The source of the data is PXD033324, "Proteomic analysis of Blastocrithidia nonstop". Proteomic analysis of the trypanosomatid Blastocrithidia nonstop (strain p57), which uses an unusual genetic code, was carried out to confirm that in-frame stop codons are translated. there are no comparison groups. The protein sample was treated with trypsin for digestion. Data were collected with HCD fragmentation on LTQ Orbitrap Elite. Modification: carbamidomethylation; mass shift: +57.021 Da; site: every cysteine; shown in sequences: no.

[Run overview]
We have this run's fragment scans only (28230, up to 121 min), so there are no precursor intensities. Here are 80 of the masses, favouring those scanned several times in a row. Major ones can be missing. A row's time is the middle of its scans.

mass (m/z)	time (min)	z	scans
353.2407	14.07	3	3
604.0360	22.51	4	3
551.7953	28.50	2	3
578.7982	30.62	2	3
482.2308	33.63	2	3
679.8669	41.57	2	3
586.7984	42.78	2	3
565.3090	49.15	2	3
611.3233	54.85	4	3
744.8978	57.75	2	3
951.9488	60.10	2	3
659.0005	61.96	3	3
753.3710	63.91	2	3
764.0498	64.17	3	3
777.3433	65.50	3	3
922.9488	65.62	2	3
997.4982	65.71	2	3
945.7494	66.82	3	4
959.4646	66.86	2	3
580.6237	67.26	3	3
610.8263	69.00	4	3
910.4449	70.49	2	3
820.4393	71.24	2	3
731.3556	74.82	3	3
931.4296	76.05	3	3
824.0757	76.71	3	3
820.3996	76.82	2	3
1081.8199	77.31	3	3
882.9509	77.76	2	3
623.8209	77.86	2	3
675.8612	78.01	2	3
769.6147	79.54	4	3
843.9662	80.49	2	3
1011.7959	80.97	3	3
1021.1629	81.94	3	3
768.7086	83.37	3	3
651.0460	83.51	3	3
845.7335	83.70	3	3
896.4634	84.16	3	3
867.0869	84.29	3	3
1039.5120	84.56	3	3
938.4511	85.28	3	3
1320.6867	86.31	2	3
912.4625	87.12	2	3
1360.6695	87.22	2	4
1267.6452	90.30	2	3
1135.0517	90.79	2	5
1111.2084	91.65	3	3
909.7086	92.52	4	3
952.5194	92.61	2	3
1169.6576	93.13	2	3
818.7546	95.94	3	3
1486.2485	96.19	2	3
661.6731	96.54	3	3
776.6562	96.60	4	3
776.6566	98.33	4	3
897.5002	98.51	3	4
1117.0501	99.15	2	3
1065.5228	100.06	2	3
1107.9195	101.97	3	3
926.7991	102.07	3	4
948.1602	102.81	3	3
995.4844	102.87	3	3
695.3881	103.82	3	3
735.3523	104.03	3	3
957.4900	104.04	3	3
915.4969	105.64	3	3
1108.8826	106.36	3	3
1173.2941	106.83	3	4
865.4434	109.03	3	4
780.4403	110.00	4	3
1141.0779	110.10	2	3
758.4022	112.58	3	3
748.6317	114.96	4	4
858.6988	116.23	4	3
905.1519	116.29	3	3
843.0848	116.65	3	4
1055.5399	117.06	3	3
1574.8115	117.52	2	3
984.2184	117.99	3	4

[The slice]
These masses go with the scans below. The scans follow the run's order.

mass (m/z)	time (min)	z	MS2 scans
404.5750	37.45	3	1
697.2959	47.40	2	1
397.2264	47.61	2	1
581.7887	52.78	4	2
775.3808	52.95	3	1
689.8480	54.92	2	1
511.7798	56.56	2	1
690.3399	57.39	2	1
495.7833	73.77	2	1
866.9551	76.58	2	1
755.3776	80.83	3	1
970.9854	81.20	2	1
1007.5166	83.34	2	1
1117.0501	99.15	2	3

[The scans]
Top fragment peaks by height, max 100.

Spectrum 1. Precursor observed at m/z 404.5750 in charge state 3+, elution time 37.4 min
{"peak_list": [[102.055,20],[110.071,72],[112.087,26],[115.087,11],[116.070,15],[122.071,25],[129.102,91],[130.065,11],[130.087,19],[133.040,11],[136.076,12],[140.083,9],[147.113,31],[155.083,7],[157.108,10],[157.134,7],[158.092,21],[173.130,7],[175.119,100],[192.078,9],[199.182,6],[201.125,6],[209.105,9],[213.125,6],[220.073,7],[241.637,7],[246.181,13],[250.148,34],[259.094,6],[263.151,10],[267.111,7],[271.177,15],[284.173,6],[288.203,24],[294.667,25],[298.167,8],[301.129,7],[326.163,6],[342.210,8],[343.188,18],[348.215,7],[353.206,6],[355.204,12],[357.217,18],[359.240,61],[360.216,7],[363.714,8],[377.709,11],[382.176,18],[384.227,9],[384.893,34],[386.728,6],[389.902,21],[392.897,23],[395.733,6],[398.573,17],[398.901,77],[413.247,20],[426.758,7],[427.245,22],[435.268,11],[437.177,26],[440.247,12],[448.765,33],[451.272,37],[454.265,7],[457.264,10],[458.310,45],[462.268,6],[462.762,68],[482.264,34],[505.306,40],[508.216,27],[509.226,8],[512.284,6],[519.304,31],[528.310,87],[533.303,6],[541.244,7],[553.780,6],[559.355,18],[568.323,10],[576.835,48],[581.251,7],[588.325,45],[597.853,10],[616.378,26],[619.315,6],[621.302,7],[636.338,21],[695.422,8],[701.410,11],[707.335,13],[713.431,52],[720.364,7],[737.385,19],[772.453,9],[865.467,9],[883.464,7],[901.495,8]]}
Fragment matches: 175.12 is y_1 | 288.20 is y_2 | 359.24 is y_3 | 458.31 is y_4 | 559.36 is y_5 | 616.38 is y_6 | 713.43 is y_7 | 357.22 is y_7++ | 435.27 is y_8++ | 528.31 is y_9++ | 343.19 is b_2 | 250.15 is b_3++ | 377.71 is b_6++ | 427.25 is b_7++ | 462.76 is b_8++ | 519.30 is b_9++ | 157.11 is y_1-H2O | 158.09 is y_1-NH3 | 271.18 is y_2-NH3 | 342.21 is y_3-NH3 | 695.42 is y_7-H2O | 348.22 is y_7-H2O++ | 426.76 is y_8-NH3++ | 326.16 is b_2-NH3 | 482.26 is b_3-NH3 | 241.64 is b_3-NH3++ | 636.34 is b_5-NH3 | 737.39 is b_6-NH3 | 398.57 is precursor-H2O+++ | 398.90 is precursor-NH3+++ | 155.08 is int. PG | 173.13 is int. TV-CO | 201.13 is int. TV | 112.09 is imm. R-NH3
Proposed peptide: RWRPGTVALR, 99%

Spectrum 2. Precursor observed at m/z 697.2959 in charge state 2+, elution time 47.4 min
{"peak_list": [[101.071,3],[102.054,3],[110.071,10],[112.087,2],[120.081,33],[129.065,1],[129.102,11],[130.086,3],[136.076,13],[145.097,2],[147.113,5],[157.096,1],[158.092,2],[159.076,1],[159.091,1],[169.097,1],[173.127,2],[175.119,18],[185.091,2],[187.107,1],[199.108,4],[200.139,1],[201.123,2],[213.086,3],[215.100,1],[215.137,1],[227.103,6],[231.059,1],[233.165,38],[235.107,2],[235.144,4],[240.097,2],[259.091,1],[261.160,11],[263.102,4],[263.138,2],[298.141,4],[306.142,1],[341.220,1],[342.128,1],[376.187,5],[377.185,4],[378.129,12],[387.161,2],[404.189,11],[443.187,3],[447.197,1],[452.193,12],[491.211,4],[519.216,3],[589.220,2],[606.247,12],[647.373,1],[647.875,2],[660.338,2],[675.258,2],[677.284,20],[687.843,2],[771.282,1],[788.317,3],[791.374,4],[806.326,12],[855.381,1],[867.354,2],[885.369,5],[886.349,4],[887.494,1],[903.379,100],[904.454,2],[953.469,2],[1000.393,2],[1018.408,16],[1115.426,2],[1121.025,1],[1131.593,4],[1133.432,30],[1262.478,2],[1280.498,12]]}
Fragment matches: 175.12 is y_1 | 404.19 is y_3 | 519.22 is y_4 | 606.25 is y_5 | 677.28 is y_6 | 806.33 is y_7 | 903.38 is y_8 | 452.19 is y_8++ | 1018.41 is y_9 | 1133.43 is y_10 | 1280.50 is y_11 | 261.16 is b_2 | 376.19 is b_3 | 491.21 is b_4 | 158.09 is y_1-NH3 | 387.16 is y_3-NH3 | 589.22 is y_5-NH3 | 788.32 is y_7-H2O | 885.37 is y_8-H2O | 886.35 is y_8-NH3 | 443.19 is y_8-H2O++ | 1000.39 is y_9-H2O | 1115.43 is y_10-H2O | 233.17 is a_2 | 159.08 is int. AS | 185.09 is int. DP-CO | 199.11 is int. PE-CO | 213.09 is int. DP | 227.10 is int. PE | 231.06 is int. DD | 235.11 is int. FD-CO | 263.10 is int. FD | 298.14 is int. PEA | 342.13 is int. DPE | 378.13 is int. FDD | 102.05 is imm. E | 112.09 is imm. R-NH3 | 120.08 is imm. F
Proposed peptide: IFDDPEASDNDR, 99%

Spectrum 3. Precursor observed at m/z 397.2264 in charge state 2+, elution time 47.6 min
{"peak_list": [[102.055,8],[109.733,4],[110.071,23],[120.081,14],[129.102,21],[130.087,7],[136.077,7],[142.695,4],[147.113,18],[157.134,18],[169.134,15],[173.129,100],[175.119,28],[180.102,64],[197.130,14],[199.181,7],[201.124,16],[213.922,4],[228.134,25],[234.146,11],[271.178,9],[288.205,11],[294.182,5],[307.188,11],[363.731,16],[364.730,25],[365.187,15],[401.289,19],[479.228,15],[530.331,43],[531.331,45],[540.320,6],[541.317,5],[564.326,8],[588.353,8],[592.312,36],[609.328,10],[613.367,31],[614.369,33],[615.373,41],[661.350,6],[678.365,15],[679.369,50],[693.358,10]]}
Fragment matches: none
Proposed peptide: no peptide assigned

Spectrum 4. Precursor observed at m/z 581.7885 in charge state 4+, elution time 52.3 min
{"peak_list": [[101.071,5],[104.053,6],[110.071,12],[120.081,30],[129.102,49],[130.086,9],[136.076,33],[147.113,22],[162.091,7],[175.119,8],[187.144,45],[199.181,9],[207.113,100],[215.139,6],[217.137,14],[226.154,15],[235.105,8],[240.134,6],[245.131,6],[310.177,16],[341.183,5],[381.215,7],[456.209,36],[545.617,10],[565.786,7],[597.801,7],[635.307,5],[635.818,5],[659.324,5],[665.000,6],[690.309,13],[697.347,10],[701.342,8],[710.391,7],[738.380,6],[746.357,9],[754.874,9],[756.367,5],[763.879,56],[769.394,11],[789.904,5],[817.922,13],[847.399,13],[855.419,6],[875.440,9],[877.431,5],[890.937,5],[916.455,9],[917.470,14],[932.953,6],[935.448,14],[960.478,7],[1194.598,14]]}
Fragment matches: 147.11 is y_1 | 310.18 is y_2 | 381.22 is y_3 | 659.32 is y_5 | 746.36 is y_6 | 847.40 is y_7 | 960.48 is y_8 | 1194.60 is y_10 | 597.80 is y_10++ | 769.39 is y_13++ | 817.92 is y_14++ | 545.62 is y_14+++ | 875.44 is y_15++ | 932.95 is y_16++ | 665.00 is y_17+++ | 697.35 is y_18+++ | 235.11 is b_2 | 690.31 is b_6 | 565.79 is b_10++ | 789.90 is b_14++ | 129.10 is y_1-H2O | 130.09 is y_1-NH3 | 207.11 is a_2 | 187.14 is int. LT-CO | 215.14 is int. LT | 226.15 is int. PK | 341.18 is int. PKD | 456.21 is int. PKDD | 101.07 is imm. Q | 104.05 is imm. M | 110.07 is imm. H | 120.08 is imm. F | 136.08 is imm. Y
Proposed peptide: SFPKDDPSQKPHLTSFMAYK, 99%

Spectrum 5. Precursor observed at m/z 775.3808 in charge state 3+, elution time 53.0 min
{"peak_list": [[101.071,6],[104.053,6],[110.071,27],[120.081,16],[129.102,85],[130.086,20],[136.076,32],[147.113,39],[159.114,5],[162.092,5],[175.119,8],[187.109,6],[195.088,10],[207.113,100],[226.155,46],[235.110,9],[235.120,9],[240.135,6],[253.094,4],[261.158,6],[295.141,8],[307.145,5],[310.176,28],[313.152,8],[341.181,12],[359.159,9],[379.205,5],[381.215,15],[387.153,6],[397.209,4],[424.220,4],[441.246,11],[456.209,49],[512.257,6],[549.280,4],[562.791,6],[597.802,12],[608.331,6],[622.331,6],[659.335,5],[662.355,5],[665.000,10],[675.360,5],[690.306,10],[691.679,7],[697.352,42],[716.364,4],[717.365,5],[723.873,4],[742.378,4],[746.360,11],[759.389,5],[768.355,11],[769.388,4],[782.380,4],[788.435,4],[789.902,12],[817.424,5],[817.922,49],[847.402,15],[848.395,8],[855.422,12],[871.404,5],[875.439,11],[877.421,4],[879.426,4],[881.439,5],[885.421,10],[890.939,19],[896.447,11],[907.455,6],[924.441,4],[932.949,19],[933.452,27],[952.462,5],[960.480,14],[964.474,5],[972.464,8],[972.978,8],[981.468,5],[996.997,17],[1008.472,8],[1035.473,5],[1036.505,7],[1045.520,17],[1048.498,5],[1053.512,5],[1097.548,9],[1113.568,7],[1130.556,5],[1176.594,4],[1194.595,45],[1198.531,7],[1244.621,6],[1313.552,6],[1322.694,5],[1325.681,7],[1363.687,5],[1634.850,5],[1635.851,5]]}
The same neutral mass as scan 4, at another charge. The peaks in common include scan 4's y_10, y_10++, y_13++, y_14++, y_15++, y_16++, y_17+++ and y_18+++.
Fragment matches: 147.11 is y_1 | 310.18 is y_2 | 381.22 is y_3 | 512.26 is y_4 | 659.34 is y_5 | 746.36 is y_6 | 847.40 is y_7 | 960.48 is y_8 | 1097.55 is y_9 | 549.28 is y_9++ | 1194.60 is y_10 | 597.80 is y_10++ | 1322.69 is y_11 | 769.39 is y_13++ | 1634.85 is y_14 | 817.92 is y_14++ | 875.44 is y_15++ | 932.95 is y_16++ | 997.00 is y_17++ | 665.00 is y_17+++ | 1045.52 is y_18++ | 697.35 is y_18+++ | 235.11 is b_2 | 690.31 is b_6 | 1130.56 is b_10 | 789.90 is b_14++ | 972.46 is b_17++ | 129.10 is y_1-H2O | 130.09 is y_1-NH3 | 1176.59 is y_10-H2O | 717.37 is y_12-NH3++ | 924.44 is y_16-NH3++ | 1036.51 is y_18-H2O++ | 207.11 is a_2 | 226.16 is int. PK | 235.12 is int. PH | 295.14 is int. PSQ-H2O | 313.15 is int. PSQ | 341.18 is int. PKD | 359.16 is int. KDD | 441.25 is int. PSQK | 456.21 is int. PKDD | 675.36 is int. PSQKPH | 101.07 is imm. Q | 104.05 is imm. M | 110.07 is imm. H | 120.08 is imm. F | 136.08 is imm. Y | 933.45 is y_16++ isotope | 1635.85 is y_14 isotope
Proposed peptide: SFPKDDPSQKPHLTSFMAYK, 99%

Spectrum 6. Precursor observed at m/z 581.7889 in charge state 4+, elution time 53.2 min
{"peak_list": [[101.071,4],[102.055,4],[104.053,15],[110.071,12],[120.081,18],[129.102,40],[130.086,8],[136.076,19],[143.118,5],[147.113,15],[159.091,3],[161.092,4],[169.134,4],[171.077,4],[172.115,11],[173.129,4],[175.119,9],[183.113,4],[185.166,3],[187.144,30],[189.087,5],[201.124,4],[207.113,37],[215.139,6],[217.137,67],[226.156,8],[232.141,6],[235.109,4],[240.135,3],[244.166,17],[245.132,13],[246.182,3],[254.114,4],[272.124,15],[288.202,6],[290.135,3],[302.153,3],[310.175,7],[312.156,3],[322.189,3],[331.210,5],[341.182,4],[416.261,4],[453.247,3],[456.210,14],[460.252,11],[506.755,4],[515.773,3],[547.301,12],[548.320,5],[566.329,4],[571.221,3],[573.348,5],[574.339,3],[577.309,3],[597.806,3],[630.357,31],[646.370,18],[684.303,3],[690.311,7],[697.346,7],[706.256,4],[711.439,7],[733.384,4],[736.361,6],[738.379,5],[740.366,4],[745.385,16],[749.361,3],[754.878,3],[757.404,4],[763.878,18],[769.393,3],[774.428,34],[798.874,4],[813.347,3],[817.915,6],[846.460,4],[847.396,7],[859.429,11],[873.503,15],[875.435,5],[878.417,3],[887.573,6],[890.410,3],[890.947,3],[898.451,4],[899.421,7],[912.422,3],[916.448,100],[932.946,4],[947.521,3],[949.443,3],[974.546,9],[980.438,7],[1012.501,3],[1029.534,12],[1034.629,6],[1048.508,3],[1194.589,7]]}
The same precursor as scan 4. Recurring here: scan 4's y_7, y_10, y_10++, y_13++, y_14++, y_15++, y_16++ and y_18+++.
Fragment matches: 147.11 is y_1 | 310.18 is y_2 | 847.40 is y_7 | 1194.59 is y_10 | 597.81 is y_10++ | 769.39 is y_13++ | 817.92 is y_14++ | 875.44 is y_15++ | 932.95 is y_16++ | 697.35 is y_18+++ | 235.11 is b_2 | 460.25 is b_4 | 690.31 is b_6 | 129.10 is y_1-H2O | 130.09 is y_1-NH3 | 898.45 is b_16-NH3++ | 207.11 is a_2 | 341.18 is int. PKD | 456.21 is int. PKDD | 101.07 is imm. Q | 104.05 is imm. M | 110.07 is imm. H | 120.08 is imm. F | 136.08 is imm. Y
Proposed peptide: SFPKDDPSQKPHLTSFMAYK, 90%

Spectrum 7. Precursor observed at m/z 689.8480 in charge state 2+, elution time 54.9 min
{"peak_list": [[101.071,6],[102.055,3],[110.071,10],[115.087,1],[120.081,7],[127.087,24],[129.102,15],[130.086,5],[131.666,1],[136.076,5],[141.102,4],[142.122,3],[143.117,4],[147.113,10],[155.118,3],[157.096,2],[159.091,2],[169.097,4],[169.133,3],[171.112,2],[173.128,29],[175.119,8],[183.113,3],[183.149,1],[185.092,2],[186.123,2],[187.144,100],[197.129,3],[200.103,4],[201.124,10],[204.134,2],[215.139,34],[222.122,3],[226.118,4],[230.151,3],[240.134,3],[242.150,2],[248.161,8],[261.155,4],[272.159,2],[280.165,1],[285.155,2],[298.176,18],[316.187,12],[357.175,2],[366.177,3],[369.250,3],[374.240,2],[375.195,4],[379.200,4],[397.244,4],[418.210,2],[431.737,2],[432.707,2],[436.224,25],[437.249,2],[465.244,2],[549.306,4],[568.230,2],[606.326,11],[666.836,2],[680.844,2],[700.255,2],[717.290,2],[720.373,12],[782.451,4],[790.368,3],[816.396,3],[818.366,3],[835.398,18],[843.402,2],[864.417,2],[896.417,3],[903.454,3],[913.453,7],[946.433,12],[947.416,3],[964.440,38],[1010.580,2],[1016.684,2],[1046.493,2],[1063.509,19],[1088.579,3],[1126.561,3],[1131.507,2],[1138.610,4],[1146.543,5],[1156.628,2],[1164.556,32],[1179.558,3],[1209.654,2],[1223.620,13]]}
Fragment matches: 147.11 is y_1 | 248.16 is y_2 | 379.20 is y_3 | 436.22 is y_4 | 549.31 is y_5 | 606.33 is y_6 | 720.37 is y_7 | 835.40 is y_8 | 964.44 is y_9 | 1063.51 is y_10 | 1164.56 is y_11 | 215.14 is b_2 | 316.19 is b_3 | 129.10 is y_1-H2O | 130.09 is y_1-NH3 | 230.15 is y_2-H2O | 418.21 is y_4-H2O | 818.37 is y_8-NH3 | 946.43 is y_9-H2O | 947.42 is y_9-NH3 | 1146.54 is y_11-H2O | 197.13 is b_2-H2O | 298.18 is b_3-H2O | 397.24 is b_4-H2O | 187.14 is a_2 | 680.84 is precursor-H2O++ | 143.12 is int. GI-CO | 171.11 is int. GI | 173.13 is int. TV-CO | 183.11 is int. TV-H2O | 201.12 is int. TV | 285.16 is int. NGI | 102.06 is imm. E
Proposed peptide: TLTVEDNGIGMTK, 99%

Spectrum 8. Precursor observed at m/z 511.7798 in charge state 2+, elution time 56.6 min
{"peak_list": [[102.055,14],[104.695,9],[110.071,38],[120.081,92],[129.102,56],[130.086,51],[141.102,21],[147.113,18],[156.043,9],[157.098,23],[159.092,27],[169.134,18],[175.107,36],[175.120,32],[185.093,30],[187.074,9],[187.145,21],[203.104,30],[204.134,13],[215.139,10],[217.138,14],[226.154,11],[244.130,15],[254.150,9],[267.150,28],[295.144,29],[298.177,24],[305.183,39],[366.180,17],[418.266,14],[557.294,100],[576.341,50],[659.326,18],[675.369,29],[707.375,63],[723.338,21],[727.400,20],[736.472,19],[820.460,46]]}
Fragment matches: 147.11 is y_1 | 204.13 is y_2 | 305.18 is y_3 | 418.27 is y_4 | 576.34 is y_6 | 707.38 is y_7 | 820.46 is y_8 | 203.10 is b_2 | 129.10 is y_1-H2O | 130.09 is y_1-NH3 | 185.09 is b_2-H2O | 298.18 is b_3-H2O | 175.11 is a_2
Proposed peptide: TTLMGTITGK, 80% / TTLMSAITGK, 20%

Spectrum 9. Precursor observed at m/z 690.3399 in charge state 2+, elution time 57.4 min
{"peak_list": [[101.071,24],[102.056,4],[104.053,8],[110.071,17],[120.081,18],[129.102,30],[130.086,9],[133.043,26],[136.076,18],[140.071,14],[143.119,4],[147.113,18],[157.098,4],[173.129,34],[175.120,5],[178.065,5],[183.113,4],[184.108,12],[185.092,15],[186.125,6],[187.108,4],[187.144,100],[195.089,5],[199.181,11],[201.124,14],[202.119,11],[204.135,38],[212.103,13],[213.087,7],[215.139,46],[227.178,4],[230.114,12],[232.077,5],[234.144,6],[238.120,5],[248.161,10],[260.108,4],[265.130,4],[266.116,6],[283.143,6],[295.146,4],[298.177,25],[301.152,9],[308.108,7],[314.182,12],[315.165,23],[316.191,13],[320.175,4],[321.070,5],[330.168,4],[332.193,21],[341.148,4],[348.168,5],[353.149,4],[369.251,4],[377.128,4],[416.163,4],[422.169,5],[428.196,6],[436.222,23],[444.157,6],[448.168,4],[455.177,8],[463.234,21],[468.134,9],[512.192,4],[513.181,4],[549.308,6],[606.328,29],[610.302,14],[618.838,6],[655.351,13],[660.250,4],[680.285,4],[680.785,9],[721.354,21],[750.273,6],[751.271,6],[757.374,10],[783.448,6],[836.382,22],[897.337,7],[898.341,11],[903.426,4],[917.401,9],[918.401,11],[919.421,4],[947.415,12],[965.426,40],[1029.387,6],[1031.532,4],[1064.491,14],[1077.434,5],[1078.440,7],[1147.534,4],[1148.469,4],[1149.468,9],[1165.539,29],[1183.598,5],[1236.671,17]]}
Compared with scan 7, this peptide measures about 0.98 Da heavier. Recurring here: scan 7's b_2, b_3, y_1, y_2, y_4, y_5 and y_6. Shifted by that mass: scan 7's y_7 to 721.35, y_8 to 836.38, y_9 to 965.43, y_10 to 1064.49, y_11 to 1165.54.
Fragment matches: 147.11 is y_1 | 248.16 is y_2 | 436.22 is y_4 | 549.31 is y_5 | 606.33 is y_6 | 721.35 is y_7 | 836.38 is y_8 | 965.43 is y_9 | 1064.49 is y_10 | 1165.54 is y_11 | 215.14 is b_2 | 316.19 is b_3 | 129.10 is y_1-H2O | 130.09 is y_1-NH3 | 947.42 is y_9-H2O | 1147.53 is y_11-H2O | 298.18 is b_3-H2O | 187.14 is a_2 | 330.17 is int. TVE | 102.06 is imm. E | 104.05 is imm. M
Proposed peptide: TLTVEDN[+0.9840]GIGMTK, 99%

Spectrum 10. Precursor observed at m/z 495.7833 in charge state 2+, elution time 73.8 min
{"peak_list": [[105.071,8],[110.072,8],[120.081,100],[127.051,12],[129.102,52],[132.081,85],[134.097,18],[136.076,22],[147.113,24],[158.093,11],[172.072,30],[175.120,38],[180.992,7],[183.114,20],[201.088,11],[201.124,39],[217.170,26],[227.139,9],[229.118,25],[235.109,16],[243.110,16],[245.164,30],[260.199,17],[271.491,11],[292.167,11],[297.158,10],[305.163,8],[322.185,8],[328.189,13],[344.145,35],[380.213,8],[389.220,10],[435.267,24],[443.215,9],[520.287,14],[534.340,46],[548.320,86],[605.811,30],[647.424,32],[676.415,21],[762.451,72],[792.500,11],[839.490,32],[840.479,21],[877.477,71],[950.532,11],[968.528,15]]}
Fragment matches: 175.12 is y_1 | 322.19 is y_2 | 435.27 is y_3 | 534.34 is y_4 | 647.42 is y_5 | 762.45 is y_6 | 877.48 is y_7 | 229.12 is b_2 | 344.15 is b_3 | 158.09 is y_1-NH3 | 305.16 is y_2-NH3 | 201.12 is a_2 | 328.19 is int. DIV | 443.22 is int. DDIV | 120.08 is imm. F
Proposed peptide: LDDIVLFR, 99%

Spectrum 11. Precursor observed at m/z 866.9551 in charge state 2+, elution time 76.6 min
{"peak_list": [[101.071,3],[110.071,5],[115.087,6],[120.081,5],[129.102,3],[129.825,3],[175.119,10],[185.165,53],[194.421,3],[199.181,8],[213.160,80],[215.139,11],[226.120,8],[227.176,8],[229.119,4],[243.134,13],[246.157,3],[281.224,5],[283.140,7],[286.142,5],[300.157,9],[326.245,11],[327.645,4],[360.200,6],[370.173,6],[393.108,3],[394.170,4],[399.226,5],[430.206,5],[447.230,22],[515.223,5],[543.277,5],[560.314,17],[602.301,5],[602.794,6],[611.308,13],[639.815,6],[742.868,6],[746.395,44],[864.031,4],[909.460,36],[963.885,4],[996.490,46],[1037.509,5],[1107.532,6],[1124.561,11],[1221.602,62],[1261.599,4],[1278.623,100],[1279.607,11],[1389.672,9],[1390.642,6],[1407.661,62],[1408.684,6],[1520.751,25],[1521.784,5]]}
Fragment matches: 175.12 is y_1 | 246.16 is y_2 | 360.20 is y_3 | 447.23 is y_4 | 560.31 is y_5 | 746.40 is y_6 | 909.46 is y_7 | 996.49 is y_8 | 1221.60 is y_10 | 611.31 is y_10++ | 1278.62 is y_11 | 639.82 is y_11++ | 1407.66 is y_12 | 1520.75 is y_13 | 213.16 is b_2 | 326.25 is b_3 | 430.21 is y_4-NH3 | 1107.53 is y_9-NH3 | 602.30 is y_10-H2O++ | 602.79 is y_10-NH3++ | 1261.60 is y_11-NH3 | 1390.64 is y_12-NH3 | 185.17 is a_2 | 199.18 is int. LL-CO | 215.14 is int. LE-CO | 226.12 is int. PQ | 227.18 is int. LL | 243.13 is int. LE | 283.14 is int. GPQ | 300.16 is int. LEG | 370.17 is int. GPQS | 101.07 is imm. Q
Proposed peptide: VLLEGPQSYWLSNAR, 99%

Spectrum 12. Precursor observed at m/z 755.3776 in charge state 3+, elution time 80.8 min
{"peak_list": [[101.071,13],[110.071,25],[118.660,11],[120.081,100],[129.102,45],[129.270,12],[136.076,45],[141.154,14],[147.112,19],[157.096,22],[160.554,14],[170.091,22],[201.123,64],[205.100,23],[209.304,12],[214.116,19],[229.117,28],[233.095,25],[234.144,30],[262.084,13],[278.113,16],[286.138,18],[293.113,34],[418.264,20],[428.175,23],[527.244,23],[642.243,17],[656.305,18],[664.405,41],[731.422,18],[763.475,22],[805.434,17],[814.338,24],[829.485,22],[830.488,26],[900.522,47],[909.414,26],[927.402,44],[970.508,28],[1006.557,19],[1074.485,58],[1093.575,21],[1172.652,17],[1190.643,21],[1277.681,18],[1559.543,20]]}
Fragment matches: 147.11 is y_1 | 234.14 is y_2 | 418.26 is y_4 | 664.41 is y_6 | 763.48 is y_7 | 1006.56 is y_9 | 1093.58 is y_10 | 1190.64 is y_11 | 642.24 is b_6 | 814.34 is b_8 | 927.40 is b_9 | 1074.49 is b_10 | 129.10 is y_1-H2O | 201.12 is y_4-NH3++ | 1172.65 is y_11-H2O | 909.41 is b_9-H2O | 428.18 is int. PSDQ | 527.24 is int. PSDQV | 101.07 is imm. Q | 110.07 is imm. H | 120.08 is imm. F
Proposed peptide: NMAGMHATLFPSDQVFVALSK, 99%

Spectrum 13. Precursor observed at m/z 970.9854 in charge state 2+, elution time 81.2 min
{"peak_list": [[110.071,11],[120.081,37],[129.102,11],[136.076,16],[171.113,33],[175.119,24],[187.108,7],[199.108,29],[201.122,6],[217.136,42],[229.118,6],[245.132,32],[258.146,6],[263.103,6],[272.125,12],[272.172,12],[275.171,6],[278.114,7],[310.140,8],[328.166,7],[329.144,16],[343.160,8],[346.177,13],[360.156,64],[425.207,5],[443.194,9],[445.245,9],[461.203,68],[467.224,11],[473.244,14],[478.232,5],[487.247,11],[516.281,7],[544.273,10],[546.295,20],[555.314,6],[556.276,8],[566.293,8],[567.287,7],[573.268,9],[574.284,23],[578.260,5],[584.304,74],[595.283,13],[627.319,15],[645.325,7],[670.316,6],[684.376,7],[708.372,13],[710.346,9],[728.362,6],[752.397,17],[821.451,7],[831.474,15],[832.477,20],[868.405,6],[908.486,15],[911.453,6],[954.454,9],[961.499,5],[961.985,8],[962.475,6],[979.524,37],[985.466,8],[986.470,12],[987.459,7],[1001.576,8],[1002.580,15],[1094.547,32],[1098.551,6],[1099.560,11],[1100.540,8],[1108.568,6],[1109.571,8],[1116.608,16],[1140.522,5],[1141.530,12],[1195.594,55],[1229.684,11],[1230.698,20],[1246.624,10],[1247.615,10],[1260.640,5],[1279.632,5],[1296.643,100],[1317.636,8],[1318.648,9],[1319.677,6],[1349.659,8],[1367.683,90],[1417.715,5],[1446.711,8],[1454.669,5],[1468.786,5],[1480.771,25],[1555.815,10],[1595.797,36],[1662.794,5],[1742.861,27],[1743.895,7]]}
Fragment matches: 275.17 is y_2 | 487.25 is y_4 | 584.30 is y_5 | 752.40 is y_7 | 954.45 is y_9 | 1140.52 is y_10 | 627.32 is y_11++ | 1595.80 is y_14 | 245.13 is b_2 | 573.27 is b_5 | 129.10 is y_1-H2O | 258.15 is y_2-NH3 | 566.29 is y_5-H2O | 567.29 is y_5-NH3 | 425.21 is y_8-H2O++ | 1349.66 is y_12-NH3 | 217.14 is a_2 | 1141.53 is y_10 isotope
Proposed peptide: MIVNDLLWSDPAPPDQK as its M+2 isotope, 98%

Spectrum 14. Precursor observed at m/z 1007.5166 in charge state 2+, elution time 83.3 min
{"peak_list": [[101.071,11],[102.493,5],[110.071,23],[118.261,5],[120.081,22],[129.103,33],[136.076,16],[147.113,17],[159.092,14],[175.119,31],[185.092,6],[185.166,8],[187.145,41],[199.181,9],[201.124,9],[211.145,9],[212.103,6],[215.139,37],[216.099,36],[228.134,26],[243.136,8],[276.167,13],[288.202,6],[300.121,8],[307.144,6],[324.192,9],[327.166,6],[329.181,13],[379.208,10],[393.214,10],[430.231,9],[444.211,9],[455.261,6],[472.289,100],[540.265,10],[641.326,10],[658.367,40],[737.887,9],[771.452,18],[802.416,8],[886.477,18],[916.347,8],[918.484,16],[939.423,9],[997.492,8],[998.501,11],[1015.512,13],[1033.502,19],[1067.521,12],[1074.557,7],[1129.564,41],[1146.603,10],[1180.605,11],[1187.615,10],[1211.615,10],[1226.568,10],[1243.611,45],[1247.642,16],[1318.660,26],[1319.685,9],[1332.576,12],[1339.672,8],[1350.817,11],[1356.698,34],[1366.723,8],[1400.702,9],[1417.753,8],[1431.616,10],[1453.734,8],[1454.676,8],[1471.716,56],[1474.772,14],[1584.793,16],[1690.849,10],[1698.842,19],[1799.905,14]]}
Fragment matches: 175.12 is y_1 | 276.17 is y_2 | 472.29 is y_4 | 658.37 is y_5 | 771.45 is y_6 | 886.48 is y_7 | 1015.51 is y_8 | 1129.56 is y_9 | 1243.61 is y_10 | 1356.70 is y_11 | 1471.72 is y_12 | 1584.79 is y_13 | 1698.84 is y_14 | 1799.91 is y_15 | 215.14 is b_2 | 430.23 is b_4 | 455.26 is y_4-NH3 | 1339.67 is y_11-NH3 | 1454.68 is y_12-NH3 | 1226.57 is b_11-NH3 | 187.15 is a_2 | 998.50 is precursor-H2O++ | 201.12 is int. VT | 216.10 is int. TN | 228.13 is int. NL | 329.18 is int. LTN | 444.21 is int. TNLD | 159.09 is imm. W
Proposed peptide: TLTNLDLNNEDLWPVTR, 99%

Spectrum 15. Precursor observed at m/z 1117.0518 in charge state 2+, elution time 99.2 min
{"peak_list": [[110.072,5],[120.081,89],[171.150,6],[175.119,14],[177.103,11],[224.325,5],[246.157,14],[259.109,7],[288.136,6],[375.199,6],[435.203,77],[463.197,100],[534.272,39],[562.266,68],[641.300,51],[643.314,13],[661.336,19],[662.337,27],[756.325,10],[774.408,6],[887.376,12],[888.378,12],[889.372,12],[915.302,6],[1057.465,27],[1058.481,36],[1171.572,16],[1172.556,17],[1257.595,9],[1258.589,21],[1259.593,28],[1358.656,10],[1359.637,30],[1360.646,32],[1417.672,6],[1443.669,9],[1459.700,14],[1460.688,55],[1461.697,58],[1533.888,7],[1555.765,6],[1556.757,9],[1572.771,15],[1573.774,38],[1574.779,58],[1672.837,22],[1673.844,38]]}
Fragment matches: 175.12 is y_1 | 246.16 is y_2 | 375.20 is y_3 | 641.30 is y_5 | 756.33 is y_6 | 887.38 is y_7 | 1057.47 is y_9 | 1257.60 is y_11 | 1358.66 is y_12 | 1459.70 is y_13 | 1572.77 is y_14 | 259.11 is b_2 | 463.20 is b_4 | 562.27 is b_5 | 661.34 is b_6 | 774.41 is b_7 | 1555.77 is y_14-NH3 | 643.31 is b_6-H2O | 1574.78 is b_15-H2O | 288.14 is a_3 | 435.20 is a_4 | 534.27 is a_5 | 110.07 is imm. H | 120.08 is imm. F | 888.38 is y_7 isotope | 1556.76 is y_14-NH3 isotope
Proposed peptide: [-17.0265]-QFGFVVLTTSLGIMDHEEAR, 99%

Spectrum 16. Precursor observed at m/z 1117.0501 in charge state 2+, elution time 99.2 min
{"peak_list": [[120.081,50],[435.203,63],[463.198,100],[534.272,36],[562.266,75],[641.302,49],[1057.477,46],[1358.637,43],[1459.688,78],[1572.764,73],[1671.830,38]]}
Same precursor as scan 15 and at about the same time. The peaks in common include that scan's b_4, b_5, y_5, y_9, y_12, y_13 and y_14.
Fragment matches: 641.30 is y_5 | 1057.48 is y_9 | 1358.64 is y_12 | 1459.69 is y_13 | 1572.76 is y_14 | 1671.83 is y_15 | 463.20 is b_4 | 562.27 is b_5 | 435.20 is a_4 | 534.27 is a_5 | 120.08 is imm. F
Proposed peptide: [-17.0265]-QFGFVVLTTSLGIMDHEEAR, 90%

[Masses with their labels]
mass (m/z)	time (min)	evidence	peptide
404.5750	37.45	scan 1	RWRPGTVALR
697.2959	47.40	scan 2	IFDDPEASDNDR
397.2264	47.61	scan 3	unknown
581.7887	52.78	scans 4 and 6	SFPKDDPSQKPHLTSFMAYK
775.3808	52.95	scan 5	SFPKDDPSQKPHLTSFMAYK
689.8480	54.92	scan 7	TLTVEDNGIGMTK
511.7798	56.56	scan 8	TTLMGTITGK (uncertain)
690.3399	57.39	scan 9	TLTVEDN[+0.9840]GIGMTK
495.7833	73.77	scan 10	LDDIVLFR
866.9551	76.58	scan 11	VLLEGPQSYWLSNAR
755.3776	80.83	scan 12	NMAGMHATLFPSDQVFVALSK
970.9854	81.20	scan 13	MIVNDLLWSDPAPPDQK as its M+2 isotope
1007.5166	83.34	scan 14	TLTNLDLNNEDLWPVTR
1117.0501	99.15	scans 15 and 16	[-17.0265]-QFGFVVLTTSLGIMDHEEAR